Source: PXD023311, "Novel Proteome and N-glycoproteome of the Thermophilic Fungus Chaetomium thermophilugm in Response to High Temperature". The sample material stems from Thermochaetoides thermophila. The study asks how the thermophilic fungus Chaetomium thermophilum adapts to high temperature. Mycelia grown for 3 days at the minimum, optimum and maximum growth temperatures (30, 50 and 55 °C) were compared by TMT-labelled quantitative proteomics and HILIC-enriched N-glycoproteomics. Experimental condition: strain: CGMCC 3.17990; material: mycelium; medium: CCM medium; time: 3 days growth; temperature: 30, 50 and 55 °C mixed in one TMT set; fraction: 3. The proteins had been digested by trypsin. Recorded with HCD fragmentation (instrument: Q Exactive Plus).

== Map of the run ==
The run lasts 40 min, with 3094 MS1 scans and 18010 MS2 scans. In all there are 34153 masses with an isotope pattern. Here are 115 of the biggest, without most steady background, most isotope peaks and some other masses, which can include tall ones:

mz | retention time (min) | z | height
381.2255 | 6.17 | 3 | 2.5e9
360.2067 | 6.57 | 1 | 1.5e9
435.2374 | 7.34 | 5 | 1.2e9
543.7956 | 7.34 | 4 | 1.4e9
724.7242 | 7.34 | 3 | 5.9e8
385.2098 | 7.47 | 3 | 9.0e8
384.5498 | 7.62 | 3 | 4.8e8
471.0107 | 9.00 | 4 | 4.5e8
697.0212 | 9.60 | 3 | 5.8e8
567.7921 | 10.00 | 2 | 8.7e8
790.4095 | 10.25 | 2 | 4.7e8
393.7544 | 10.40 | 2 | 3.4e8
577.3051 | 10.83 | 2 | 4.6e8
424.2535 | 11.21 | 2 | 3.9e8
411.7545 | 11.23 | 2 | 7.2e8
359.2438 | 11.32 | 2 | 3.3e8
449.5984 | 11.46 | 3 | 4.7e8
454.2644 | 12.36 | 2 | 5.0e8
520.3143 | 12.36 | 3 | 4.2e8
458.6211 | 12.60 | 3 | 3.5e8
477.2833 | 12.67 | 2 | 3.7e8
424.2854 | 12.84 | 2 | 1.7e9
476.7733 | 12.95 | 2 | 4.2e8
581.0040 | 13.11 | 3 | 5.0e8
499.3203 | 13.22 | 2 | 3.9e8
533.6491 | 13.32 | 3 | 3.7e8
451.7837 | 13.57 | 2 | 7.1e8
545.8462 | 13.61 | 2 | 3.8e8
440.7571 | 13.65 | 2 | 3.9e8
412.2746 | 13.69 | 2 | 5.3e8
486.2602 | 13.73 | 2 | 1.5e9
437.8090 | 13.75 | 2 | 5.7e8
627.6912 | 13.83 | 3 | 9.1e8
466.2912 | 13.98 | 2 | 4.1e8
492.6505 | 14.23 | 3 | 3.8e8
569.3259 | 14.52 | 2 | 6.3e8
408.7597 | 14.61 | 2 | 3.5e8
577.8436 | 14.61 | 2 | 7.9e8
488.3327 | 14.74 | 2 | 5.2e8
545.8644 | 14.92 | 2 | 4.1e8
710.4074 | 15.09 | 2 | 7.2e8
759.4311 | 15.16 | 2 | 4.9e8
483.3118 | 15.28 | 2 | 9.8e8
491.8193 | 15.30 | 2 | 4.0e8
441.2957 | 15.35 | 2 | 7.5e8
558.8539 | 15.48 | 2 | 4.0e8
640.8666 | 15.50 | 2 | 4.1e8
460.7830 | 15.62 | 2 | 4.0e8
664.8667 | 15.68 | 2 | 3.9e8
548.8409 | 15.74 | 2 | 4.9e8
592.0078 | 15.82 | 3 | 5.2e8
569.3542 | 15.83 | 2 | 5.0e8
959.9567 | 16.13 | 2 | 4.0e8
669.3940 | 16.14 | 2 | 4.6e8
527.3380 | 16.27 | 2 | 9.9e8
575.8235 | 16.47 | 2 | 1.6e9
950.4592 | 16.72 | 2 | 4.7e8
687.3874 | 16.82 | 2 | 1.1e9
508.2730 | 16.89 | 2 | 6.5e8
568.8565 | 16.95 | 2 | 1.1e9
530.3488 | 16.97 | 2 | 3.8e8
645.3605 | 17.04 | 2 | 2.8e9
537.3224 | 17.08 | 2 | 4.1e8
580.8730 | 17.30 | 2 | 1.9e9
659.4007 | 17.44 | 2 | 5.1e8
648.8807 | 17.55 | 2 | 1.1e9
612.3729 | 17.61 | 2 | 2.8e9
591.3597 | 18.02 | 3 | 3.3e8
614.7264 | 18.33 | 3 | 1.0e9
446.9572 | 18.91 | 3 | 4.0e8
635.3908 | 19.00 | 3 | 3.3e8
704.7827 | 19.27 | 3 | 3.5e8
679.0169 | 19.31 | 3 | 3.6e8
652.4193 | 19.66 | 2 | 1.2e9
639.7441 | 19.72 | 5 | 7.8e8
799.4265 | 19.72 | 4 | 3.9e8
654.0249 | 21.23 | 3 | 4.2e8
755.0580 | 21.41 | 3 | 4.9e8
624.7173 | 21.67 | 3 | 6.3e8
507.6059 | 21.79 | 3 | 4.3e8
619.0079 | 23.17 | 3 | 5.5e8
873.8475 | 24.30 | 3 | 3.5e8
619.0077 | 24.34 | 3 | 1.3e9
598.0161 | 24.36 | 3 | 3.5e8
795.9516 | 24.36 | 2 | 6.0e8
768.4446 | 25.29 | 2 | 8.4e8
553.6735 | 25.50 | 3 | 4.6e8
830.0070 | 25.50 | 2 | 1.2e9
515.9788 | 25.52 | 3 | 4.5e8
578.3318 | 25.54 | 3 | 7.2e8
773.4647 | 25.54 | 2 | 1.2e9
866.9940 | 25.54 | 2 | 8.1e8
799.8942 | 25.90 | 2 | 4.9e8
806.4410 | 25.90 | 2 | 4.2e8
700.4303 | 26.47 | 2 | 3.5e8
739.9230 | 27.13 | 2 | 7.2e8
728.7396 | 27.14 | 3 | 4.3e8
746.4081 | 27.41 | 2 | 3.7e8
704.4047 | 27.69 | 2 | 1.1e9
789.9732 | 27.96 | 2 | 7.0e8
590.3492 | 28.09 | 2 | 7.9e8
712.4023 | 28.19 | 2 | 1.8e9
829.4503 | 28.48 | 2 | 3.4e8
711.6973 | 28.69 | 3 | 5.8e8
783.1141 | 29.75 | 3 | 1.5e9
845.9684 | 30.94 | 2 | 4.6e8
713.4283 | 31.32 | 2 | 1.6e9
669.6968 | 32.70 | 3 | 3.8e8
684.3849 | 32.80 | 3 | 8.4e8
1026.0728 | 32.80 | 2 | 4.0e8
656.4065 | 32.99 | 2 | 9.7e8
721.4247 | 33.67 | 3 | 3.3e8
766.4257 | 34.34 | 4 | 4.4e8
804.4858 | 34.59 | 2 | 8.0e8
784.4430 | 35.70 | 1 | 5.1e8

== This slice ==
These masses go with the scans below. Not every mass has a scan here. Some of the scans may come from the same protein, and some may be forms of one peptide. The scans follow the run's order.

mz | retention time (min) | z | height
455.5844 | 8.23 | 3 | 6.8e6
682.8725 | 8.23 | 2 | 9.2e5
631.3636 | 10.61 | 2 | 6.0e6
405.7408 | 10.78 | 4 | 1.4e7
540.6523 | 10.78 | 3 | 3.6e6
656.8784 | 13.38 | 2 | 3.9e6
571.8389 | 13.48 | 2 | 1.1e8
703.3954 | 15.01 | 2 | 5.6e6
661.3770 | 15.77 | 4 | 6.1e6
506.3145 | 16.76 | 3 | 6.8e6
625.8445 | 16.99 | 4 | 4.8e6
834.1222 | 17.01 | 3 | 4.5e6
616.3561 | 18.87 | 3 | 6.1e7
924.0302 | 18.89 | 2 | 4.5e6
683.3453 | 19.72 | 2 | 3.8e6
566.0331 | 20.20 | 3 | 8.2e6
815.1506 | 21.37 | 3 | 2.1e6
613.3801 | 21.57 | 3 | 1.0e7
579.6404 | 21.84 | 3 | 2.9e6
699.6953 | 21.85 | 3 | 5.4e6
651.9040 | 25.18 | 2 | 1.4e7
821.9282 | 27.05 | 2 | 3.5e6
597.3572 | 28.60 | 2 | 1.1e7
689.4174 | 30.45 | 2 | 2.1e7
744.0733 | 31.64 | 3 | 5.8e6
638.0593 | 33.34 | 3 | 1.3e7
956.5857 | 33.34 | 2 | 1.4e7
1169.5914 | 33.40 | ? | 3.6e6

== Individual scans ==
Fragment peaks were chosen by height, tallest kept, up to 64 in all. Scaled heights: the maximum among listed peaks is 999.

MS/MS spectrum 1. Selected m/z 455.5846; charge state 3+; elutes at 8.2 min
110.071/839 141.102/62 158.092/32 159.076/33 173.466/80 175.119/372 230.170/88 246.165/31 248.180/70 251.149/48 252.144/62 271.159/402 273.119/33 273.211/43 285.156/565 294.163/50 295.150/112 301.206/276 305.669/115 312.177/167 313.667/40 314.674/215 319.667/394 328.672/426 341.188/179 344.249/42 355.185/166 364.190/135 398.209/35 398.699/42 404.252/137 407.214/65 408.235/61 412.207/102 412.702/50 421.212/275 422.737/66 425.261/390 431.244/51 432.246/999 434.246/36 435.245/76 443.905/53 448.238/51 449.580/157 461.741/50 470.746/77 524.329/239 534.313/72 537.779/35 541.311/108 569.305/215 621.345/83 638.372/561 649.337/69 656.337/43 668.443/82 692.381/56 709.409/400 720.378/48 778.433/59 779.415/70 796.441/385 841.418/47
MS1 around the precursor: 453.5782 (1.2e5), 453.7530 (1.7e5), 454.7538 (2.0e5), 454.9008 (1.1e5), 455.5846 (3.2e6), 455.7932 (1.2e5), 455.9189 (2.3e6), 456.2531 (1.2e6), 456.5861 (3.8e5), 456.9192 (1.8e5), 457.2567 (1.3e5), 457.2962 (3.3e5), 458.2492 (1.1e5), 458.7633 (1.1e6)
Peaks accounted for:
y1	175.119
y2	312.177
y3	425.261
y4	524.329
y5	638.372
y6	709.409
y7	796.441
b1	301.206
b2	432.246
b3	569.305
b3^2	285.156
b4	656.337
b4^2	328.672
b5^2	364.190
b6	841.418
b6^2	421.212
b7^2	470.746
y1-17	158.092
y2-17	295.150
y3-17	408.235
y5-17	621.345
y6-17	692.381
y7-18	778.433
y7-17	779.415
b4-18^2	319.667
b5-18^2	355.185
b6-18^2	412.207
b6-17^2	412.702
b7-18^2	461.741
a1	273.211
a2	404.252
a3	541.311
parent-18^3	449.580
int(SA)	159.076
int(LH)	251.149
int(SAN)	273.119
Imm-H	110.071
cleaved tag	230.170
Putative IDs:
#1 (+229.16)-AMHSANVLHR (prob. 99%)
Protein: Mitogen-activated protein kinase (CTHT_0048470, G0SB08, Chaetomium thermophilum)

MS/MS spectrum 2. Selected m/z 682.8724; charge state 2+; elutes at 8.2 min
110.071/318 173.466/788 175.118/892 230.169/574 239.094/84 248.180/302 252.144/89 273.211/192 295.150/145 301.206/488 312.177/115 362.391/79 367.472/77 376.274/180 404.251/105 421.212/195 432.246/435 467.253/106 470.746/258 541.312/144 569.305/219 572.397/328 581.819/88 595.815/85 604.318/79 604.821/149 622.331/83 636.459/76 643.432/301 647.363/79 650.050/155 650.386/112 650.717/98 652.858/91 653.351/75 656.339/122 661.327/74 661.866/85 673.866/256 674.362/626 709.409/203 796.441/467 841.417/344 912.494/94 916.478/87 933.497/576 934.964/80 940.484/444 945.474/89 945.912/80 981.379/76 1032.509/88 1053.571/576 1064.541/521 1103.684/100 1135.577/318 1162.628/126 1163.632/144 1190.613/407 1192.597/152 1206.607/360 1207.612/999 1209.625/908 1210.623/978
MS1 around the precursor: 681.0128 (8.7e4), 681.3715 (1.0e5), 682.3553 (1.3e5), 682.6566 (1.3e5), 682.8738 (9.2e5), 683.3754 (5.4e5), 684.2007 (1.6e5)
Same neutral mass as scan 1, at another charge and at about the same time. The peaks in common include scan 1's b4, b6, b6^2, b7^2, y1, y2, y6 and y7.
Peaks accounted for:
y1	175.118
y2	312.177
y6	709.409
y7	796.441
y8	933.497
y8^2	467.253
y9	1064.541
b1	301.206
b2	432.246
b3	569.305
b4	656.339
b6	841.417
b6^2	421.212
b7	940.484
b7^2	470.746
b8	1053.571
b9^2	595.815
y2-17	295.150
y8-17	916.478
a1	273.211
a2	404.251
a3	541.312
a7	912.494
parent-18^2	673.866
parent-17^2	674.362
Imm-H	110.071
cleaved tag	230.169
Putative IDs:
#1 (+229.16)-AMHSANVLHR (prob. 99%)
Protein: Mitogen-activated protein kinase (CTHT_0048470, G0SB08, Chaetomium thermophilum)

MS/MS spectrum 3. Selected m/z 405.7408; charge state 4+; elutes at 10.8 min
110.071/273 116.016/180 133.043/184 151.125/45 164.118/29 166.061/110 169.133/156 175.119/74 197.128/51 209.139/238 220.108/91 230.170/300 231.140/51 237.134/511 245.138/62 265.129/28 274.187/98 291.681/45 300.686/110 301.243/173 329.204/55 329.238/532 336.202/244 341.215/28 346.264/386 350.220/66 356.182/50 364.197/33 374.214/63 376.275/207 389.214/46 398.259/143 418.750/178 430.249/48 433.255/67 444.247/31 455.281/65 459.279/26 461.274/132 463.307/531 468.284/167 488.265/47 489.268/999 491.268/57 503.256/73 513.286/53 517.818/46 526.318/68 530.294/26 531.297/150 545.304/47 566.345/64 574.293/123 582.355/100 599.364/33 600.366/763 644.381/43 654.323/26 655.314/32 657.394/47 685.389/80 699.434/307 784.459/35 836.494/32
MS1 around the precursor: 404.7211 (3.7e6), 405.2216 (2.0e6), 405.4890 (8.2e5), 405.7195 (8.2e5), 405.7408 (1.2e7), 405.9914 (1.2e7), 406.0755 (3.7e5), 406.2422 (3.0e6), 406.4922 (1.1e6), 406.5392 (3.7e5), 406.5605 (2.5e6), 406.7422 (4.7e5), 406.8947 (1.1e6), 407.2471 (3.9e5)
Peaks accounted for:
y1	376.275
y2	463.307
y3	600.366
y3^2	300.686
y4	699.434
y4^2	350.220
y5	836.494
y5^2	418.750
y6^2	468.284
y7^2	517.818
y8^2	566.345
b1	329.238
b2	489.268
b4	685.389
b5	784.459
y3-18	582.355
y3-18^2	291.681
y4-18^2	341.215
y6-18^2	459.279
a1	301.243
a2	461.274
a4	657.394
int(PV-28)	169.133
int(PV)	197.128
int(VH-28)	209.139
int(VH)	237.134
int(VVH)	336.202
int(PVVH)	433.255
Imm-H	110.071
Imm-C(cam)	133.043
cleaved tag	230.170
Putative IDs:
#1 (+229.16)-VC(+57.02)PVVHVHSK(+229.16) (prob. 99%)
Protein: Uncharacterized protein (CTHT_0019290, G0S315, Chaetomium thermophilum)

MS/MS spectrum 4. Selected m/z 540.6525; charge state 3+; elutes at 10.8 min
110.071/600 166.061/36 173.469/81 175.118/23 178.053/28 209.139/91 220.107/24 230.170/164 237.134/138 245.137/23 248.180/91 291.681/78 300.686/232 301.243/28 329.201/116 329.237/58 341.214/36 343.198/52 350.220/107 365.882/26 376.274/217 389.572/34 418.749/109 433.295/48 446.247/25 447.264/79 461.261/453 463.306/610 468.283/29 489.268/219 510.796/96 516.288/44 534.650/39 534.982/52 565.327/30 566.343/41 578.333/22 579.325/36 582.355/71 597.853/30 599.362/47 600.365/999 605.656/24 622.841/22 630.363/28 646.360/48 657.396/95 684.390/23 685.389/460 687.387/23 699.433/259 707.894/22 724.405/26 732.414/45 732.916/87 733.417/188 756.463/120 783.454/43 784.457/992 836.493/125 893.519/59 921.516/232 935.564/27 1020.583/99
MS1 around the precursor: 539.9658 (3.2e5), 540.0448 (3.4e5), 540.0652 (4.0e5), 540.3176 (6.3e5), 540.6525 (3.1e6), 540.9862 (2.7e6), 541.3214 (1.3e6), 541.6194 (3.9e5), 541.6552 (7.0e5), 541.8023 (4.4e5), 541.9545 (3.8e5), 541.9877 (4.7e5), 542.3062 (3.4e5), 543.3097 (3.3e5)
The same neutral mass as scan 3, in a different charge state and at about the same time. The peaks in common include scan 3's y3, y3^2, y4, y4^2, y5, y5^2, y6^2 and y8^2.
Peaks accounted for:
y1	376.274
y2	463.306
y3	600.365
y3^2	300.686
y4	699.433
y4^2	350.220
y5	836.493
y5^2	418.749
y6	935.564
y6^2	468.283
y8^2	566.343
y9^2	646.360
b1	329.237
b2	489.268
b4	685.389
b5	784.457
b6	921.516
b6^2	461.261
b7	1020.583
b7^2	510.796
b8^2	579.325
b9^2	622.841
y3-18	582.355
y3-18^2	291.681
y4-18^2	341.214
a1	301.243
a4	657.396
a5	756.463
a6	893.519
parent-18^3	534.650
parent-17^3	534.982
int(VH-28)	209.139
int(VH)	237.134
Imm-H	110.071
cleaved tag	230.170
Putative IDs:
#1 (+229.16)-VC(+57.02)PVVHVHSK(+229.16) (prob. 99%)
Protein: Uncharacterized protein (CTHT_0019290, G0S315, Chaetomium thermophilum)

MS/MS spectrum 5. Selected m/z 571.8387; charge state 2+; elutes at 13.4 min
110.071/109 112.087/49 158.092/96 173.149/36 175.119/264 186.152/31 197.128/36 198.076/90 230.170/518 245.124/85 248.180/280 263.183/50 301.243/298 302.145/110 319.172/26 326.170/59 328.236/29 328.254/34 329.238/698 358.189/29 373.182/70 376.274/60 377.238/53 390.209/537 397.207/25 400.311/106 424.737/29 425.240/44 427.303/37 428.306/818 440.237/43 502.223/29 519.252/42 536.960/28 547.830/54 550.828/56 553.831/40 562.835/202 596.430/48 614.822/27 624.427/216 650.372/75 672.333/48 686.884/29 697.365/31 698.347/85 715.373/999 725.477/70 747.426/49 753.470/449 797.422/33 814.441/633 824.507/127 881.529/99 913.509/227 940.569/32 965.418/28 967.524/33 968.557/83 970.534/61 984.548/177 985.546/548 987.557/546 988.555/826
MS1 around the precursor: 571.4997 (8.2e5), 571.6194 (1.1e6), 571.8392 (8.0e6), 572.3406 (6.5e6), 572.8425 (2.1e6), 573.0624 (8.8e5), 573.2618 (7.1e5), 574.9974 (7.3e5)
Peaks accounted for:
y1	175.119
y3	319.172
y4	390.209
y5	519.252
y7	715.373
y7^2	358.189
y8	814.441
b1	329.238
b2	428.306
b4	624.427
b5	753.470
b6	824.507
b7	881.529
b8	968.557
y1-17	158.092
y2-17	245.124
y3-17	302.145
y4-17	373.182
y5-17	502.223
y7-18	697.365
y7-17	698.347
y8-17	797.422
a1	301.243
a2	400.311
a4	596.430
a5	725.477
a8	940.569
parent-18^2	562.835
int(VP)	197.128
int(PVE)	326.170
int(PVEA)	397.207
int(VPVE)	425.240
Imm-R-17	112.087
cleaved tag	230.170
Putative IDs:
#1 (+229.16)-VVPVEAGSR (prob. 99%)
Protein: Tryptophan synthase (CTHT_0000630, G0RYU7, Chaetomium thermophilum)

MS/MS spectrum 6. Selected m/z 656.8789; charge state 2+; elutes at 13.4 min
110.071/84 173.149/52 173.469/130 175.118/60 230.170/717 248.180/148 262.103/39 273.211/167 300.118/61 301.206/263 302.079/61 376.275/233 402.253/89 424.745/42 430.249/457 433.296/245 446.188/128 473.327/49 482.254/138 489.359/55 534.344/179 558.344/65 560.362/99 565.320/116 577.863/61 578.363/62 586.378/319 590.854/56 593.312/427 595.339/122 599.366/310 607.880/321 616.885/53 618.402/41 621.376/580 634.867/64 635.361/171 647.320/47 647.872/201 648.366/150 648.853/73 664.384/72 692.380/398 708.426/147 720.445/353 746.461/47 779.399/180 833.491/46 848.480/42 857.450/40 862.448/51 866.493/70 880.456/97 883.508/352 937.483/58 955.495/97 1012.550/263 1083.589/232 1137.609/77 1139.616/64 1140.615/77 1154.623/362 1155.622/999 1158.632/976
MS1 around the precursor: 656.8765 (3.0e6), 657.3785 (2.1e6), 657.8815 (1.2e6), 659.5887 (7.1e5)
Peaks accounted for:
y1	376.275
y2	433.296
y3	534.344
y4	621.376
y5	720.445
y6	883.508
y7	1012.550
b1	301.206
b2	430.249
b3	593.312
b4	692.380
b6	880.456
b7	937.483
b6-18	862.448
a1	273.211
a2	402.253
a3	565.320
a4	664.384
parent-18^2	647.872
parent-17^2	648.366
cleaved tag	230.170
Putative IDs:
#1 (+229.16)-AEYVSTGK(+229.16) (prob. 99%)
Protein: ESCRT-II complex subunit VPS25 (CTHT_0043710, G0S8W9, Chaetomium thermophilum)

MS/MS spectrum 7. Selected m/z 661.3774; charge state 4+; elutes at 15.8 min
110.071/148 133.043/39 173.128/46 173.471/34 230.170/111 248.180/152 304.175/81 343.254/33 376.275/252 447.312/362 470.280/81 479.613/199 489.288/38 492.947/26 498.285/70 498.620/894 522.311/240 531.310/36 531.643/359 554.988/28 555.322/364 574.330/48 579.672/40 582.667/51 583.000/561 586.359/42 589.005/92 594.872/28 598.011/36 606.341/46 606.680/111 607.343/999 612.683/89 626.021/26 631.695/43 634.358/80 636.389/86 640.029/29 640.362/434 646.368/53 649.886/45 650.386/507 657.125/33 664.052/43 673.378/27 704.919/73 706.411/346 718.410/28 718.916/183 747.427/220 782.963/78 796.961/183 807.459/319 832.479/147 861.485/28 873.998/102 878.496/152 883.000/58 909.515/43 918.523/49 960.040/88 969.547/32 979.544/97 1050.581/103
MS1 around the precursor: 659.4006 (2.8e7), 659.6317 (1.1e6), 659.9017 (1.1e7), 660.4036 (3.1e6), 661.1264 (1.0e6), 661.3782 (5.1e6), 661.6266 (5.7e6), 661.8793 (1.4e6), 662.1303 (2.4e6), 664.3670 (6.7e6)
Peaks accounted for:
y1	376.275
y2	447.312
y3	607.343
y3^2	304.175
y4	706.411
y5	807.459
y6	878.496
y7	979.544
y8	1050.581
b4^2	343.254
b10^2	586.359
b11^2	650.386
b12^2	718.916
b12^3	479.613
b13^2	747.427
b13^3	498.620
b14^2	796.961
b14^3	531.643
b15^2	832.479
b15^3	555.322
b16^2	883.000
b16^3	589.005
b17^2	918.523
b17^3	612.683
b18^3	646.368
y6-17	861.485
b16-18^2	873.998
b17-18^2	909.515
b18-18^2	960.040
parent-17^4	657.125
Imm-H	110.071
Imm-C(cam)	133.043
Putative IDs:
#1 TK(+229.16)IIAETGAGQHGVATATVC(+57.02)AK(+229.16) (prob. 90%)
Protein: Tryptophan synthase (CTHT_0000630, G0RYU7, Chaetomium thermophilum)

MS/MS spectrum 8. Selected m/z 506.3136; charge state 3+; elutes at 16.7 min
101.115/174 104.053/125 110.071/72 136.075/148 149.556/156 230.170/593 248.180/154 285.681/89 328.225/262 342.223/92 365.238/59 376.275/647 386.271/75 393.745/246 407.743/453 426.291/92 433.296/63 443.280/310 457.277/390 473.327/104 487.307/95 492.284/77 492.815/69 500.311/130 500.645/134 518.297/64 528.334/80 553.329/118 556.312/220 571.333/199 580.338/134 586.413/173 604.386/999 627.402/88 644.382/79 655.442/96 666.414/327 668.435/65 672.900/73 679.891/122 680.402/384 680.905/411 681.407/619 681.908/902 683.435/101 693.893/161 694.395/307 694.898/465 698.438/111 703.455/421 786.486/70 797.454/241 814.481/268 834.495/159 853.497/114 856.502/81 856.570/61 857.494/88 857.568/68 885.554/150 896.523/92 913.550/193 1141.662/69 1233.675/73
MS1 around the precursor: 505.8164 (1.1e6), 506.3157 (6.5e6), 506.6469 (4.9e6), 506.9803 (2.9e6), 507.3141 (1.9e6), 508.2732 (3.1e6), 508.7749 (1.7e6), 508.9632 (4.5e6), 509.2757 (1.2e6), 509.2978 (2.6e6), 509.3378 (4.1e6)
Peaks accounted for:
y1	376.275
y3	604.386
y4	703.455
y5	834.495
b1	386.271
b3^2	285.681
b4	683.435
b4^2	342.223
b5	814.481
b5^2	407.743
b6	913.550
b6^2	457.277
b8	1141.662
b8^2	571.333
y2-18	487.307
b3-17	553.329
b4-17	666.414
b5-17	797.454
b6-17	896.523
a4	655.442
a5	786.486
a6	885.554
parent-18^3	500.311
Imm-M	104.053
cleaved tag	230.170
parent-18^3 13C	500.645
Putative IDs:
#1 (+229.16)-RPSIMVVEK(+229.16) (prob. 99%)
Protein: Translation initiation factor eIF2B subunit delta (CTHT_0028980, G0S811, Chaetomium thermophilum)

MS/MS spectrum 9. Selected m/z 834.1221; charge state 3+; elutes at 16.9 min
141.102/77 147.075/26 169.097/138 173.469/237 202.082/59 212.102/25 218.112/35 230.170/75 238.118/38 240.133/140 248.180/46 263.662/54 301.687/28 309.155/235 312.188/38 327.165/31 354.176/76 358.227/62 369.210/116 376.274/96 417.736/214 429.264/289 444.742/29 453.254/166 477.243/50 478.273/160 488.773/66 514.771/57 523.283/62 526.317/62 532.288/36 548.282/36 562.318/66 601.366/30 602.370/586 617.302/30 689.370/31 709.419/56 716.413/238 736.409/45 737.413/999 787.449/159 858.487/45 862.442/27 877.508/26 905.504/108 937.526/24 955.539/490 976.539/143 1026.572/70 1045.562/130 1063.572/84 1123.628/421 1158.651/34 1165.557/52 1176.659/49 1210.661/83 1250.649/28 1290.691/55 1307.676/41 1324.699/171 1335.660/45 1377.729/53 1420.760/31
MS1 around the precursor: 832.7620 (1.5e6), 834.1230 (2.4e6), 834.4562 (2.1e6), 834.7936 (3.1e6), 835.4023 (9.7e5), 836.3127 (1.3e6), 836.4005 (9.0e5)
Peaks accounted for:
y1	376.274
y3	602.370
y3^2	301.687
y4	716.413
y5	787.449
y6	858.487
y7	955.539
y7^2	478.273
y8	1026.572
y9	1123.628
y9^2	562.318
y10	1210.661
y11	1324.699
b2	358.227
b3	429.264
b4	526.317
b6	737.413
b8	905.504
b9	976.539
b10	1063.572
b11	1176.659
b12	1290.691
b13	1377.729
y7-18	937.526
y11-17	1307.676
y12-17	1420.760
b10-18	1045.562
b11-18	1158.651
a6	709.419
a8	877.508
int(AP-28)	141.102
int(AP)	169.097
int(NS)	202.082
int(PN)	212.102
int(AAP)	240.133
int(PPN)	309.155
int(PAAS)	327.165
int(NPAA)	354.176
int(PPNPA)	477.243
int(PPNPAA)	548.282
cleaved tag	230.170
Putative IDs:
#1 (+229.16)-GAAPPNPAASINSPAPAANPEK(+229.16) (prob. 99%)
Protein: Translation initiation factor eIF2B subunit delta (CTHT_0028980, G0S811, Chaetomium thermophilum)

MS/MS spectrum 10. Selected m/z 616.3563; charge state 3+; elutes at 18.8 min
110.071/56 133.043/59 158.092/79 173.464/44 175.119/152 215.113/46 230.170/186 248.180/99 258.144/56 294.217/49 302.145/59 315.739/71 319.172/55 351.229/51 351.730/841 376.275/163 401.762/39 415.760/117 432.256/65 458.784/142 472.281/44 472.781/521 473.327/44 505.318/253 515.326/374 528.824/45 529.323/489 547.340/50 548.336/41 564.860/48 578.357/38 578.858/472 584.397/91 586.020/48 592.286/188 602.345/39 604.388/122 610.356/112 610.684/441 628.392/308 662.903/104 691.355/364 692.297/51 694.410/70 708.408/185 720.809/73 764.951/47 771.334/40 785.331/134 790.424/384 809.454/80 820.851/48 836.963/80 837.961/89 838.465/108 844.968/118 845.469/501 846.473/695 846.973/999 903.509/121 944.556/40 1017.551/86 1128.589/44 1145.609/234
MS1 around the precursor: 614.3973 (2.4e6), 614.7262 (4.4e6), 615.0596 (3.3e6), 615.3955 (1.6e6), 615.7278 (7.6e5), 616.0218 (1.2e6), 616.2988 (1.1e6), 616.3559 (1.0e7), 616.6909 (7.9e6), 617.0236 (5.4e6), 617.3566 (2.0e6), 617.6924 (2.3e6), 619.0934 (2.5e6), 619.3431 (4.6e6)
Peaks accounted for:
y1	175.119
y3	319.172
y4	432.256
y5	592.286
y6	691.355
y7	790.424
y8	903.509
y9	1017.551
y10	1145.609
b1^2	294.217
b2^2	351.730
b3^2	415.760
b4	944.556
b4^2	472.781
b5^2	529.323
b6^2	578.858
b7^2	628.392
b8^2	708.408
b9^2	764.951
y1-17	158.092
y2-17	215.113
y3-17	302.145
y10-17	1128.589
parent-18^3	610.356
parent-17^3	610.684
int(LSG)	258.144
Imm-C(cam)	133.043
cleaved tag	230.170
Putative IDs:
#1 (+229.16)-K(+229.16)DQNIVVC(+57.02)LSGR (prob. 99%)
Protein: Tryptophan synthase (CTHT_0000630, G0RYU7, Chaetomium thermophilum)

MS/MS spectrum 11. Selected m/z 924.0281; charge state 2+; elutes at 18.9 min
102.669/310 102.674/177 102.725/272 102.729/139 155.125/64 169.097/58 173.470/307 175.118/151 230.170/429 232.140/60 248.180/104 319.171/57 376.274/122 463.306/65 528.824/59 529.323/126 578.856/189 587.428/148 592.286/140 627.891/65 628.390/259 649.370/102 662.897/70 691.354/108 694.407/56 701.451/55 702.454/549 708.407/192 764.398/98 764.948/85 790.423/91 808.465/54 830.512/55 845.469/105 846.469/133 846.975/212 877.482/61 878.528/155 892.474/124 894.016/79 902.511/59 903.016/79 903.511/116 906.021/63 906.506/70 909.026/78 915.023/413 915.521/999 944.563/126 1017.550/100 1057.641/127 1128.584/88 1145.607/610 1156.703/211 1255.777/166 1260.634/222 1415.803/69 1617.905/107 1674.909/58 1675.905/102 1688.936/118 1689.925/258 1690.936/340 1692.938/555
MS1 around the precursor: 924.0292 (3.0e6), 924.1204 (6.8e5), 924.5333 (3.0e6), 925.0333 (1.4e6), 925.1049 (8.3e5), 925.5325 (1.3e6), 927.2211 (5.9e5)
The same neutral mass as scan 10, in a different charge state and at about the same time. The peaks in common include scan 10's y1, y3, y5, y6, y7, y8, y9 and y10.
Peaks accounted for:
y1	175.118
y2	232.140
y3	319.171
y5	592.286
y6	691.354
y7	790.423
y8	903.511
y9	1017.550
y10	1145.607
y11	1260.634
b1	587.428
b2	702.454
b3	830.512
b4	944.563
b5	1057.641
b6	1156.703
b6^2	578.856
b7	1255.777
b7^2	628.390
b8	1415.803
b8^2	708.407
b9^2	764.948
b10^2	808.465
y10-17	1128.584
parent-18^2	915.023
parent-17^2	915.521
cleaved tag	230.170
Putative IDs:
#1 (+229.16)-K(+229.16)DQNIVVC(+57.02)LSGR (prob. 99%)
Protein: Tryptophan synthase (CTHT_0000630, G0RYU7, Chaetomium thermophilum)

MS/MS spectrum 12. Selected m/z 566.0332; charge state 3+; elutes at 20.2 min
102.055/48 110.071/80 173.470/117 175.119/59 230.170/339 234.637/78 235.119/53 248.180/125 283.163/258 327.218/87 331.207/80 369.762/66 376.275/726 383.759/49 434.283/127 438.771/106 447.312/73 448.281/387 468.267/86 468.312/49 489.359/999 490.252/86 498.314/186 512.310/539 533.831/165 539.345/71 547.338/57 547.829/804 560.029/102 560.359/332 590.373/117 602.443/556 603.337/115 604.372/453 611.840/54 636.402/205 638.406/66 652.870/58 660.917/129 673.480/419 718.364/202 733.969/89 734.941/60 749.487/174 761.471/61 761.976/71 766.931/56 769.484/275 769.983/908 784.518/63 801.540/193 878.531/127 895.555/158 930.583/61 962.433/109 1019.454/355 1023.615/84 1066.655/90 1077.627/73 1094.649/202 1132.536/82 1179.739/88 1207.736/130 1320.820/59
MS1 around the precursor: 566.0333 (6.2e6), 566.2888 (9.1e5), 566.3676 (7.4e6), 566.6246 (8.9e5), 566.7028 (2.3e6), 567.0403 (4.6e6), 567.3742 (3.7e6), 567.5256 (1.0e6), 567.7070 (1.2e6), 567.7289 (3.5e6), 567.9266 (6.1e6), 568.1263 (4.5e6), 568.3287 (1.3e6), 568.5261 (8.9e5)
Peaks accounted for:
y1	376.275
y2	489.359
y3	602.443
y4	673.480
y5	801.540
y6	930.583
b4^2	327.218
b5^2	383.759
b6	895.555
b6^2	448.281
b7	1023.615
b7^2	512.310
b8	1094.649
b8^2	547.829
b9	1207.736
b9^2	604.372
b10	1320.820
b10^2	660.917
y5-17	784.518
b2-17	468.312
b4-17	636.402
b5-17	749.487
b6-17	878.531
b8-17	1077.627
a8	1066.655
a9	1179.739
parent-18^3	560.029
parent-17^3	560.359
Imm-E	102.055
cleaved tag	230.170
Putative IDs:
#1 (+229.16)-VRPAIEQAIIK(+229.16) (prob. 99%)
Protein: TOG domain-containing protein (CTHT_0033610, G0S5U1, Chaetomium thermophilum)

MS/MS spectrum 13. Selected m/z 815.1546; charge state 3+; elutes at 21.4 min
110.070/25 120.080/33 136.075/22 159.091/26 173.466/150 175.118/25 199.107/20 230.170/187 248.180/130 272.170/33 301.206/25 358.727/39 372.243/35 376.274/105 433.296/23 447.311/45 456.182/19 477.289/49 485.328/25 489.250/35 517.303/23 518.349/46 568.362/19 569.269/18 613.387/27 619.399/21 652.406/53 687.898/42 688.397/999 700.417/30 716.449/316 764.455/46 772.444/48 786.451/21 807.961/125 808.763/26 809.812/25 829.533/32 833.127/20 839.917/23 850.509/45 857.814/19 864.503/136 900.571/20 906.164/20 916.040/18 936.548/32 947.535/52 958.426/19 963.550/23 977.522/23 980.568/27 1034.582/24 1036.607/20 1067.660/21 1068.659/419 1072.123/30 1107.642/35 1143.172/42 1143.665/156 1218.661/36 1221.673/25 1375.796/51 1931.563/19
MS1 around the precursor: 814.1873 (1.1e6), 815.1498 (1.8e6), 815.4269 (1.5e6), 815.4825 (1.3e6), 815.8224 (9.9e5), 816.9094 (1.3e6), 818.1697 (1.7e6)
Peaks accounted for:
y1	376.274
y2	447.311
y3	518.349
y4	619.399
y5	716.449
y5^2	358.727
y6	829.533
y7	900.571
y9	1068.659
y16^2	916.040
y18^2	1036.607
y19^2	1072.123
b1	301.206
b2	372.243
b3	485.328
b4	613.387
b5	700.417
b7^2	477.289
b11	1375.796
b11^2	688.397
b13^2	772.444
b14^2	807.961
b15^2	864.503
b17^2	963.550
b19^2	1034.582
b7-17	936.548
b8-17^2	517.303
int(PT)	199.107
cleaved tag	230.170
Putative IDs:
#1 (+229.16)-AAIQSPRPLPDPAALPTAAK(+229.16) (prob. 99%)
Protein: Calponin-homology (CH) domain-containing protein (CTHT_0023450, G0S4T4, Chaetomium thermophilum)

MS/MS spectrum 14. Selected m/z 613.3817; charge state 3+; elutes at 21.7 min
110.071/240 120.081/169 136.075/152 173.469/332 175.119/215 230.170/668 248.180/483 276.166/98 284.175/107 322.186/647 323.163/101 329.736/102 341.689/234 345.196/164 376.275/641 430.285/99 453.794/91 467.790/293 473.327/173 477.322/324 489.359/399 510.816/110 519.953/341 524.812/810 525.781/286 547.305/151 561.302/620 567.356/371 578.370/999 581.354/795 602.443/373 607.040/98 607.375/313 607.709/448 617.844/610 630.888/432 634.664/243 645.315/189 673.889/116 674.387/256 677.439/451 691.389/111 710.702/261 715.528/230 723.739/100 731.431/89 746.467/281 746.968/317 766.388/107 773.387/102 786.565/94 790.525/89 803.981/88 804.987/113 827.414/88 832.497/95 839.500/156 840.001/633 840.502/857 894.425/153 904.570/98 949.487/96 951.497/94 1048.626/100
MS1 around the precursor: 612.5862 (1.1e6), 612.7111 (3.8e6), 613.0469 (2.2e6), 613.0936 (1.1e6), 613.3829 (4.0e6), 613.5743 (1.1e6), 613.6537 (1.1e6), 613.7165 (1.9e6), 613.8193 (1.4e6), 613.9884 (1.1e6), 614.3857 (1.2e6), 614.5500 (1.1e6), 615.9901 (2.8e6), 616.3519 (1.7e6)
Peaks accounted for:
y1	376.275
y2	477.322
y3	578.370
y4	677.439
y5	790.525
y6	904.570
b2^2	329.736
b4^2	467.790
b5	1048.626
b5^2	524.812
b6^2	581.354
b7^2	630.888
y9-17^2	617.844
parent-18^3	607.375
parent-17^3	607.709
Imm-F	120.081
cleaved tag	230.170
Putative IDs:
#1 (+229.16)-K(+229.16)AFENLVTTK(+229.16) (prob. 99%)
Protein: Ubiquitin carboxyl-terminal hydrolase-like protein (CTHT_0048760, G0SB37, Chaetomium thermophilum)

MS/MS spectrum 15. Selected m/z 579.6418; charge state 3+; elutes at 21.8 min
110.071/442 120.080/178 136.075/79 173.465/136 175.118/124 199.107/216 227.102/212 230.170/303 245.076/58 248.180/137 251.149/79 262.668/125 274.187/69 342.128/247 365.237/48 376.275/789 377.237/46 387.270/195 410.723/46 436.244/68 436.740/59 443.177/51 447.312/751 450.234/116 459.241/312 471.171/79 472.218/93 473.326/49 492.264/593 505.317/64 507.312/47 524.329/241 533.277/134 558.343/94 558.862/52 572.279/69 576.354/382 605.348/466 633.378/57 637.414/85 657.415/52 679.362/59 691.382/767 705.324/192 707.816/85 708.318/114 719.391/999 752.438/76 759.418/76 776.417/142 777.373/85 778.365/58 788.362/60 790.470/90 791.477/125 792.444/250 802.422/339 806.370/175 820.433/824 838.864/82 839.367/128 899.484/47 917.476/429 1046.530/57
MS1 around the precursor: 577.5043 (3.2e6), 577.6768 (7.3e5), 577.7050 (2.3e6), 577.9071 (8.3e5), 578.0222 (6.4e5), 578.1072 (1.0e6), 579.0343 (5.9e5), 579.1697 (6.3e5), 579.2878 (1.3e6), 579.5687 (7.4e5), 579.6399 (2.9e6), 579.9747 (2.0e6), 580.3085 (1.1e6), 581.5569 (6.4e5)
Peaks accounted for:
y1	376.275
y2	447.312
y3	576.354
y4	691.382
y6^2	459.241
b1	377.237
b2	492.264
b3	605.348
b4	719.391
b5	820.433
b7	1046.530
y3-18	558.343
y6-18^2	450.234
b5-18	802.422
b6-18	899.484
a5	792.444
int(TP)	199.107
int(PE)	227.102
int(ED)	245.076
int(PED)	342.128
int(TPED)	443.177
int(PEDE)	471.171
Imm-F	120.080
cleaved tag	230.170
Putative IDs:
#1 (+229.16)-FDINTPEDEAK(+229.16) (prob. 99%)
Protein: Translation initiation factor eIF2B subunit delta (CTHT_0028980, G0S811, Chaetomium thermophilum)

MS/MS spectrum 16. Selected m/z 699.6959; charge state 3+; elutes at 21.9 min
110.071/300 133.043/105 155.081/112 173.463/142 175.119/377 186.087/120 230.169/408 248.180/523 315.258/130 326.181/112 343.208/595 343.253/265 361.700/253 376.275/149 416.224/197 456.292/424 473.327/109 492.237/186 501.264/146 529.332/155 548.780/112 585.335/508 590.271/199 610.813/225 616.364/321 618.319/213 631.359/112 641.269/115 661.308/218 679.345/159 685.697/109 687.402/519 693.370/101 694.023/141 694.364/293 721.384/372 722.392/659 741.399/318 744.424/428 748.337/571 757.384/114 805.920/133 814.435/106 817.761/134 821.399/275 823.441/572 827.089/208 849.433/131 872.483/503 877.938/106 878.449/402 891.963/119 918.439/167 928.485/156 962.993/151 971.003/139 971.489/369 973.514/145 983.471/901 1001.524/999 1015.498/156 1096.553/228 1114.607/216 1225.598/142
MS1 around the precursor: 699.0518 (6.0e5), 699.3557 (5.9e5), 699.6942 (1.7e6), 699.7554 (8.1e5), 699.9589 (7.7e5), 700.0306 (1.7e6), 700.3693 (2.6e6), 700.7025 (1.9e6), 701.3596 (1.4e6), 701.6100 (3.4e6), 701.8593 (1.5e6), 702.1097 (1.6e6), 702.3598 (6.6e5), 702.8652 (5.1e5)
Peaks accounted for:
y1	175.119
y3	343.208
y4	456.292
y5	585.335
y6	722.392
y6^2	361.700
y7	823.441
y8	983.471
y8^2	492.237
y9	1096.553
y9^2	548.780
y10	1225.598
b1	343.253
b2	529.332
b3	616.364
b4	687.402
b5	744.424
b6	872.483
b7	1001.524
b8	1114.607
b12^2	821.399
b13^2	877.938
y3-17	326.181
a1	315.258
parent-17^3	694.023
int(GQ)	186.087
Imm-H	110.071
Imm-C(cam)	133.043
cleaved tag	230.169
Putative IDs:
#1 (+229.16)-IWSAGQEIC(+57.02)THEIPAR (prob. 99%)
Protein: Raptor N-terminal CASPase-like domain-containing protein (CTHT_0014610, G0S1S2, Chaetomium thermophilum)

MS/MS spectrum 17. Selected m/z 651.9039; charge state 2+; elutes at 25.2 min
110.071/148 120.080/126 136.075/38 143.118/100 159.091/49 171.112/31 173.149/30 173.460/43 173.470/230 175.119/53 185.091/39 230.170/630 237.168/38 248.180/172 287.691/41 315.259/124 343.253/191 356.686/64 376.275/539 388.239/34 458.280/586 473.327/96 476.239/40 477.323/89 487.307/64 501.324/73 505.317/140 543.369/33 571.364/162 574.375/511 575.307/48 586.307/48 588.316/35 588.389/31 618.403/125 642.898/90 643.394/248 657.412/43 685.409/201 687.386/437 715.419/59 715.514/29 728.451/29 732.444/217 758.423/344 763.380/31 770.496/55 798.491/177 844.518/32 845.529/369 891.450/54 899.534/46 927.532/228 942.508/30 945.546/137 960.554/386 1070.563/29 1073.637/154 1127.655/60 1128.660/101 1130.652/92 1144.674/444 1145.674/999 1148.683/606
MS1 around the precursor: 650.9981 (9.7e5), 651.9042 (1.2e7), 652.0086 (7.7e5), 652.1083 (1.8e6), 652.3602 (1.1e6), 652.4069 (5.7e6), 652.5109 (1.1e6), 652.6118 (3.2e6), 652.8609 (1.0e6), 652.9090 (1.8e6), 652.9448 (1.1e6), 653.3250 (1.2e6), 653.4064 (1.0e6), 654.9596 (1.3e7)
Peaks accounted for:
y1	376.275
y2	505.317
y3	618.403
y4	732.444
y5	845.529
y6	960.554
b1	343.253
b2	458.280
b3	571.364
b4	685.409
b5	798.491
b6	927.532
y2-18	487.307
y4-17	715.419
a1	315.259
a3	543.369
a4	657.412
a5	770.496
a6	899.534
parent-18^2	642.898
parent-17^2	643.394
cleaved tag	230.170
Putative IDs:
#1 (+229.16)-LDLNLEK(+229.16) (prob. 99%)
Protein: DUF1640 domain-containing protein (CTHT_0072940, G0SHP9, Chaetomium thermophilum)

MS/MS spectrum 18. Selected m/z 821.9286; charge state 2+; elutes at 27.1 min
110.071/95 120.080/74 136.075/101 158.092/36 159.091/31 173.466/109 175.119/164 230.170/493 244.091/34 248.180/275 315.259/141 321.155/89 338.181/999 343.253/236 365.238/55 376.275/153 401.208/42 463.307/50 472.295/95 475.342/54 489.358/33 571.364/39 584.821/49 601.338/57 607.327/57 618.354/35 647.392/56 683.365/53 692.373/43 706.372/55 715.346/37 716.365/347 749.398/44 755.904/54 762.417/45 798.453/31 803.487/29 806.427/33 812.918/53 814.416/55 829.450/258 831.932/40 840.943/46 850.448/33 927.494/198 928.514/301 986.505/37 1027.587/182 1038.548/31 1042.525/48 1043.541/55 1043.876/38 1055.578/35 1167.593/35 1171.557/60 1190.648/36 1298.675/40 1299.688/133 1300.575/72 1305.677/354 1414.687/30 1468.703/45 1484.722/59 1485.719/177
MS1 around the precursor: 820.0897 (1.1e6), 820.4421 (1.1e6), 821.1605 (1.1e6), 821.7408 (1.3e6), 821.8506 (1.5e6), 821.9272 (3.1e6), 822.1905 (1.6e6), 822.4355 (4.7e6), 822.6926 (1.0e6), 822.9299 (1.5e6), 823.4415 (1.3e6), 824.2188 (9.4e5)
Peaks accounted for:
y1	175.119
y2	338.181
y5	715.346
y6	814.416
y7	927.494
y8	1042.525
y9	1171.557
b1	343.253
b2	472.295
b3	601.338
b4	716.365
b5	829.450
b6	928.514
b7	1027.587
b8	1190.648
b9	1305.677
y1-17	158.092
y2-17	321.155
a1	315.259
parent-18^2	812.918
Imm-Y	136.075
cleaved tag	230.170
Putative IDs:
#1 (+229.16)-LEEDIVVYDYR (prob. 99%)
Protein: Thioesterase-like protein (CTHT_0068520, G0SH33, Chaetomium thermophilum)

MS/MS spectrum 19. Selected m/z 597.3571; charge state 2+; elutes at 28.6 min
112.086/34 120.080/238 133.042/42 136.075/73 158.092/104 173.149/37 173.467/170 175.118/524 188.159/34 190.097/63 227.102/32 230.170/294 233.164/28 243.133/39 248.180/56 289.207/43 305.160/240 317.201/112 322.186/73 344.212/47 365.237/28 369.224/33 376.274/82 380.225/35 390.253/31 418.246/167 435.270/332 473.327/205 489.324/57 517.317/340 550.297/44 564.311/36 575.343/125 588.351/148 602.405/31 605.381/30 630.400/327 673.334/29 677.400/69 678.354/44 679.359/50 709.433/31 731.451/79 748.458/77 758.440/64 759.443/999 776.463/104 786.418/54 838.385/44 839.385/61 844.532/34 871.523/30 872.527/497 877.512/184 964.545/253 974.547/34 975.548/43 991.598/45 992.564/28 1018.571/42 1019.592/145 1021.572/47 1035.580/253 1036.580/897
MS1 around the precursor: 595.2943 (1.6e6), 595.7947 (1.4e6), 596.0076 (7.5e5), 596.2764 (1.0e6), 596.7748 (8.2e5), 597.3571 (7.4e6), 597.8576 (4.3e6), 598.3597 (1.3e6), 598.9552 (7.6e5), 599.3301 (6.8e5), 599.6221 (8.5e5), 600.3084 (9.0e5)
Peaks accounted for:
y1	175.118
y2	322.186
y3	435.270
y4	564.311
y5	677.400
y6	776.463
y7	877.512
b1	317.201
b2	418.246
b3	517.317
b4	630.400
b5	759.443
b6	872.527
b7	1019.592
y1-17	158.092
y2-17	305.160
y6-17^2	380.225
a1	289.207
a2	390.253
a3	489.324
a4	602.405
a5	731.451
a6	844.532
a7	991.598
parent-18^2	588.351
int(IE)	243.133
Imm-R-17	112.086
Imm-F	120.080
cleaved tag	230.170
Putative IDs:
#1 (+229.16)-STVIELFR (prob. 99%)
Protein: TOG domain-containing protein (CTHT_0033610, G0S5U1, Chaetomium thermophilum)

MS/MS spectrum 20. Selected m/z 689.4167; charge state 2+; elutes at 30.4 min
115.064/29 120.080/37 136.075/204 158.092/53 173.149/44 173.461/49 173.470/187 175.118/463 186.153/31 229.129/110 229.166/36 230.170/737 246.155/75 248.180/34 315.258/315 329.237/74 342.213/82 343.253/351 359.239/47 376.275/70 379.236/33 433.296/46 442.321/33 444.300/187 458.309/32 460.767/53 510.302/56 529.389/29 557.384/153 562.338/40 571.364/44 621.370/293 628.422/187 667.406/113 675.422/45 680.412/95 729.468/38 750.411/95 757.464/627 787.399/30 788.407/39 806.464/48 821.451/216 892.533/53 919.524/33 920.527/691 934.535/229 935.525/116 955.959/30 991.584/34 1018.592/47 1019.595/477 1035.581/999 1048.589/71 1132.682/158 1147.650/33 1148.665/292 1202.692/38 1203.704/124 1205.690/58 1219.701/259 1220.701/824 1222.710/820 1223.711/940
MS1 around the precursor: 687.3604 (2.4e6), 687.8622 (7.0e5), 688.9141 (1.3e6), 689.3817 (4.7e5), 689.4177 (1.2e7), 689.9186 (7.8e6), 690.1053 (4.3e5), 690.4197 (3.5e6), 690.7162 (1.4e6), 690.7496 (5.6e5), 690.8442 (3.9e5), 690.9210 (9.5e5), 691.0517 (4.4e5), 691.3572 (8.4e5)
Peaks accounted for:
y1	175.118
y2	246.155
y3	359.239
y4	458.309
y5	621.370
y6	750.411
y7	821.451
y8	934.535
y9	1035.581
b1	343.253
b2	444.300
b3	557.384
b4	628.422
b5	757.464
b6	920.527
b7	1019.595
b8	1132.682
y1-17	158.092
y2-17	229.129
y3-17	342.213
a1	315.258
a3	529.389
a5	729.468
a6	892.533
parent-18^2	680.412
Imm-Y	136.075
cleaved tag	230.170
Putative IDs:
#1 (+229.16)-ITLAEYVIAR (prob. 99%)
Protein: Translation initiation factor eIF2B subunit delta (CTHT_0028980, G0S811, Chaetomium thermophilum)

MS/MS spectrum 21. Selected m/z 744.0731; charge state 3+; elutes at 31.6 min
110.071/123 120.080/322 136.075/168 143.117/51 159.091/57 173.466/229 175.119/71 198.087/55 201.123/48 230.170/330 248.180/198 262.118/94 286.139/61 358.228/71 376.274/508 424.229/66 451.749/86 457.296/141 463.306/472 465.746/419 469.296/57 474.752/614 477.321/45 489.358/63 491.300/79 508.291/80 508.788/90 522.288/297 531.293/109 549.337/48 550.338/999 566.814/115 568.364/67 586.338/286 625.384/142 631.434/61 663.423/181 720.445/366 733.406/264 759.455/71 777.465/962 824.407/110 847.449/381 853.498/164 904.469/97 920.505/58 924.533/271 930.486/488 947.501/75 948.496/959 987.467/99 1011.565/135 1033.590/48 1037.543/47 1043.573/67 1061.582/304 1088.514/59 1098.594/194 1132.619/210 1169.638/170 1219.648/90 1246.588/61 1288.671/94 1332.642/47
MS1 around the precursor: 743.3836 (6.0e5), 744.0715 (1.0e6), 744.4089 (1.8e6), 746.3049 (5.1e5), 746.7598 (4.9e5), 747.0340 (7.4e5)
Peaks accounted for:
y1	376.274
y2	463.306
y3	550.338
y4	663.423
y5	720.445
y6	777.465
y7	924.533
y8	1011.565
y9	1098.594
y10	1169.638
b1	358.228
b2	457.296
b3	586.338
b4	733.406
b5	847.449
b6	948.496
b7	1061.582
b8	1132.619
b9	1219.648
y6-18	759.455
b6-18	930.486
b7-18	1043.573
b10-18	1288.671
a6	920.505
a7	1033.590
int(LS)	201.123
int(FN)	262.118
Imm-F	120.080
cleaved tag	230.170
Putative IDs:
#1 (+229.16)-QVEFNTIASSFGGLSSK(+229.16) (prob. 99%)
Protein: Glutathione synthetase (CTHT_0023990, G0S540, Chaetomium thermophilum)

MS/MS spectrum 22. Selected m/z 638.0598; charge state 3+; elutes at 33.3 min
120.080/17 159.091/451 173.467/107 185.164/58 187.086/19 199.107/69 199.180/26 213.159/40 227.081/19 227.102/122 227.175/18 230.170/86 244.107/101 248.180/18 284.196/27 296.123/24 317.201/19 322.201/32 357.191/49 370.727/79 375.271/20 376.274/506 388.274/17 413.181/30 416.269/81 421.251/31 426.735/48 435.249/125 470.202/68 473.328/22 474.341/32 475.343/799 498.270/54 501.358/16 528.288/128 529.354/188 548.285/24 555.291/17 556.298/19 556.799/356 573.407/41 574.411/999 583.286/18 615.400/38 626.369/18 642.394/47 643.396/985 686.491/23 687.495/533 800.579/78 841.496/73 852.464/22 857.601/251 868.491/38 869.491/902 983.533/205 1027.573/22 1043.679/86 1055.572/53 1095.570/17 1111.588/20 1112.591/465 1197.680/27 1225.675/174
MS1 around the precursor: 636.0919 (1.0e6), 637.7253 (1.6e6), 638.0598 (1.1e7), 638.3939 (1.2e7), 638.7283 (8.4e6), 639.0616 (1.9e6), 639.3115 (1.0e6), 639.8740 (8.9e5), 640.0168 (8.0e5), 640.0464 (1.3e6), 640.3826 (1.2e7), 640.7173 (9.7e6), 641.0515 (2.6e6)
Peaks accounted for:
y1	376.274
y2	475.343
y3	574.411
y4	687.495
y5	800.579
y6	857.601
y7	1043.679
b1	317.201
b2	416.269
b3	529.354
b4	643.396
b6	869.491
b7	1055.572
b8	1112.591
b9	1225.675
b4-17	626.369
b6-17	852.464
b8-17	1095.570
a2	388.274
a3	501.358
a4	615.400
a6	841.496
a7	1027.573
a9	1197.680
int(VL-28)	185.164
int(PE-28)	199.107
int(LI-28)	199.180
int(VL)	213.159
int(PE)	227.102
int(LI)	227.175
int(WG)	244.107
int(GLI)	284.196
int(WGL)	357.191
int(PEW)	413.181
int(PEWG)	470.202
int(PEWGL)	583.286
Imm-W	159.091
cleaved tag	230.170
Putative IDs:
#1 (+229.16)-SVLNPEWGLIVVK(+229.16) (prob. 99%)
Protein: Alpha N-terminal protein methyltransferase 1 (CTHT_0027750, G0S781, Chaetomium thermophilum)

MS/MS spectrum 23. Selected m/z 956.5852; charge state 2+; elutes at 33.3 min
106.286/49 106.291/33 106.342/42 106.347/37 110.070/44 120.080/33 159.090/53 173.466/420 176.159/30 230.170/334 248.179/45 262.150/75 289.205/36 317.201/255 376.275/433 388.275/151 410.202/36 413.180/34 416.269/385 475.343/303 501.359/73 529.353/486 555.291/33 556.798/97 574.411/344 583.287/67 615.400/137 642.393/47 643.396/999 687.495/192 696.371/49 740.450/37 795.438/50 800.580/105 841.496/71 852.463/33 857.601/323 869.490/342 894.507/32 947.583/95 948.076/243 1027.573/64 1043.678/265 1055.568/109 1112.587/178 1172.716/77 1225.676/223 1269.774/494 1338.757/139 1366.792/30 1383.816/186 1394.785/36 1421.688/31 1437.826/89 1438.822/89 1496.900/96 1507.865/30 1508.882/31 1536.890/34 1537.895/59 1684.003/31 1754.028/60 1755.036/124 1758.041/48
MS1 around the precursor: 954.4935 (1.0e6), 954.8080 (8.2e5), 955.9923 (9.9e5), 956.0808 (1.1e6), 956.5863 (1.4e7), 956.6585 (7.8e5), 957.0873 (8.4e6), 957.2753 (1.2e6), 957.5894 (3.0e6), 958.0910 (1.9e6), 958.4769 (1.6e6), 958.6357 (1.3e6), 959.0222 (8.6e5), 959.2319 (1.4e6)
The same neutral mass as scan 22, at another charge and at about the same time. The peaks in common include scan 22's b9, y1, y2, y3, y4, y5, y6 and y7.
Peaks accounted for:
y1	376.275
y2	475.343
y3	574.411
y4	687.495
y5	800.580
y6	857.601
y7	1043.678
y8	1172.716
y9	1269.774
y10	1383.816
y11	1496.900
b1	317.201
b2	416.269
b3	529.353
b4	643.396
b5	740.450
b6	869.490
b7	1055.568
b8	1112.587
b9	1225.676
b10	1338.757
b11	1437.826
b12	1536.890
y10-17	1366.792
b6-17	852.463
a1	289.205
a2	388.275
a3	501.359
a4	615.400
a6	841.496
a7	1027.573
parent-18^2	947.583
parent-17^2	948.076
int(PEW)	413.180
int(PEWGL)	583.287
int(PEWGLI)	696.371
Imm-W	159.090
cleaved tag	230.170
b11 13C	1438.822
b12 13C	1537.895
Putative IDs:
#1 (+229.16)-SVLNPEWGLIVVK(+229.16) (prob. 99%)
Protein: Alpha N-terminal protein methyltransferase 1 (CTHT_0027750, G0S781, Chaetomium thermophilum)

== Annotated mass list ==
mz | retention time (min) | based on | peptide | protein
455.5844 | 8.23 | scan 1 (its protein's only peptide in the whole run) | (+229.16)-AMHSANVLHR | Mitogen-activated protein kinase (G0SB08) (rests on one peptide)
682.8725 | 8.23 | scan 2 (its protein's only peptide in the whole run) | (+229.16)-AMHSANVLHR | Mitogen-activated protein kinase (G0SB08) (rests on one peptide)
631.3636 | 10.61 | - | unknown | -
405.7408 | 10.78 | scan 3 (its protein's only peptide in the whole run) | (+229.16)-VC(+57.02)PVVHVHSK(+229.16) | Uncharacterized protein (G0S315) (rests on one peptide)
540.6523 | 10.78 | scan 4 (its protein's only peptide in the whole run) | (+229.16)-VC(+57.02)PVVHVHSK(+229.16) | Uncharacterized protein (G0S315) (rests on one peptide)
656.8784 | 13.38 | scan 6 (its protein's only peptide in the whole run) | (+229.16)-AEYVSTGK(+229.16) | ESCRT-II complex subunit VPS25 (G0S8W9) (rests on one peptide)
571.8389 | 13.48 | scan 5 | (+229.16)-VVPVEAGSR | Tryptophan synthase (G0RYU7)
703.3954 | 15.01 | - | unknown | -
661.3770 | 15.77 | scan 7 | TK(+229.16)IIAETGAGQHGVATATVC(+57.02)AK(+229.16) | Tryptophan synthase (G0RYU7)
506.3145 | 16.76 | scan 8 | (+229.16)-RPSIMVVEK(+229.16) | Translation initiation factor eIF2B subunit delta (G0S811)
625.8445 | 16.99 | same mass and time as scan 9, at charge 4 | (+229.16)-GAAPPNPAASINSPAPAANPEK(+229.16) | Translation initiation factor eIF2B subunit delta (G0S811)
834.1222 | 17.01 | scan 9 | (+229.16)-GAAPPNPAASINSPAPAANPEK(+229.16) | Translation initiation factor eIF2B subunit delta (G0S811)
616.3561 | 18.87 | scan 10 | (+229.16)-K(+229.16)DQNIVVC(+57.02)LSGR | Tryptophan synthase (G0RYU7)
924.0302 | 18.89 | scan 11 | (+229.16)-K(+229.16)DQNIVVC(+57.02)LSGR | Tryptophan synthase (G0RYU7)
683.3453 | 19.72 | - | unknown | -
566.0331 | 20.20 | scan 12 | (+229.16)-VRPAIEQAIIK(+229.16) | TOG domain-containing protein (G0S5U1)
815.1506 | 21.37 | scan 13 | (+229.16)-AAIQSPRPLPDPAALPTAAK(+229.16) | Calponin-homology (CH) domain-containing protein (G0S4T4)
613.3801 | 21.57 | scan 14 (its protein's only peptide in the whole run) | (+229.16)-K(+229.16)AFENLVTTK(+229.16) | Ubiquitin carboxyl-terminal hydrolase-like protein (G0SB37) (rests on one peptide)
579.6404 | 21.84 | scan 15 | (+229.16)-FDINTPEDEAK(+229.16) | Translation initiation factor eIF2B subunit delta (G0S811)
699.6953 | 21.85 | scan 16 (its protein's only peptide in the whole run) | (+229.16)-IWSAGQEIC(+57.02)THEIPAR | Raptor N-terminal CASPase-like domain-containing protein (G0S1S2) (rests on one peptide)
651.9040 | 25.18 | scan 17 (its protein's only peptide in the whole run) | (+229.16)-LDLNLEK(+229.16) | DUF1640 domain-containing protein (G0SHP9) (rests on one peptide)
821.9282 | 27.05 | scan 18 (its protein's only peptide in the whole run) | (+229.16)-LEEDIVVYDYR | Thioesterase-like protein (G0SH33) (rests on one peptide)
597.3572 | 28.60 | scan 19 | (+229.16)-STVIELFR | TOG domain-containing protein (G0S5U1)
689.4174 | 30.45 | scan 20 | (+229.16)-ITLAEYVIAR | Translation initiation factor eIF2B subunit delta (G0S811)
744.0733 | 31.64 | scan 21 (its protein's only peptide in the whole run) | (+229.16)-QVEFNTIASSFGGLSSK(+229.16) | Glutathione synthetase (G0S540) (rests on one peptide)
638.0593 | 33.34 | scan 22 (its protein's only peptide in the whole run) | (+229.16)-SVLNPEWGLIVVK(+229.16) | Alpha N-terminal protein methyltransferase 1 (G0S781) (rests on one peptide)
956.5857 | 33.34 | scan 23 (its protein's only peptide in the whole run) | (+229.16)-SVLNPEWGLIVVK(+229.16) | Alpha N-terminal protein methyltransferase 1 (G0S781) (rests on one peptide)
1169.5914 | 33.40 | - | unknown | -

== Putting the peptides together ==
- Scans 5, 7, 10 and 11: 3 peptides of Tryptophan synthase (CTHT_0000630, G0RYU7, Chaetomium thermophilum). These scans cover residues 405-426, 457-465 and 668-679 of its 704 residues.
- Scans 8, 9, 15 and 20: 4 peptides of Translation initiation factor eIF2B subunit delta (CTHT_0028980, G0S811, Chaetomium thermophilum). These scans cover residues 22-43, 119-127, 240-250 and 265-274 of its 466 residues.
- Scans 12 and 19: 2 peptides of TOG domain-containing protein (CTHT_0033610, G0S5U1, Chaetomium thermophilum). These scans cover residues 188-195 and 214-224 of its 976 residues.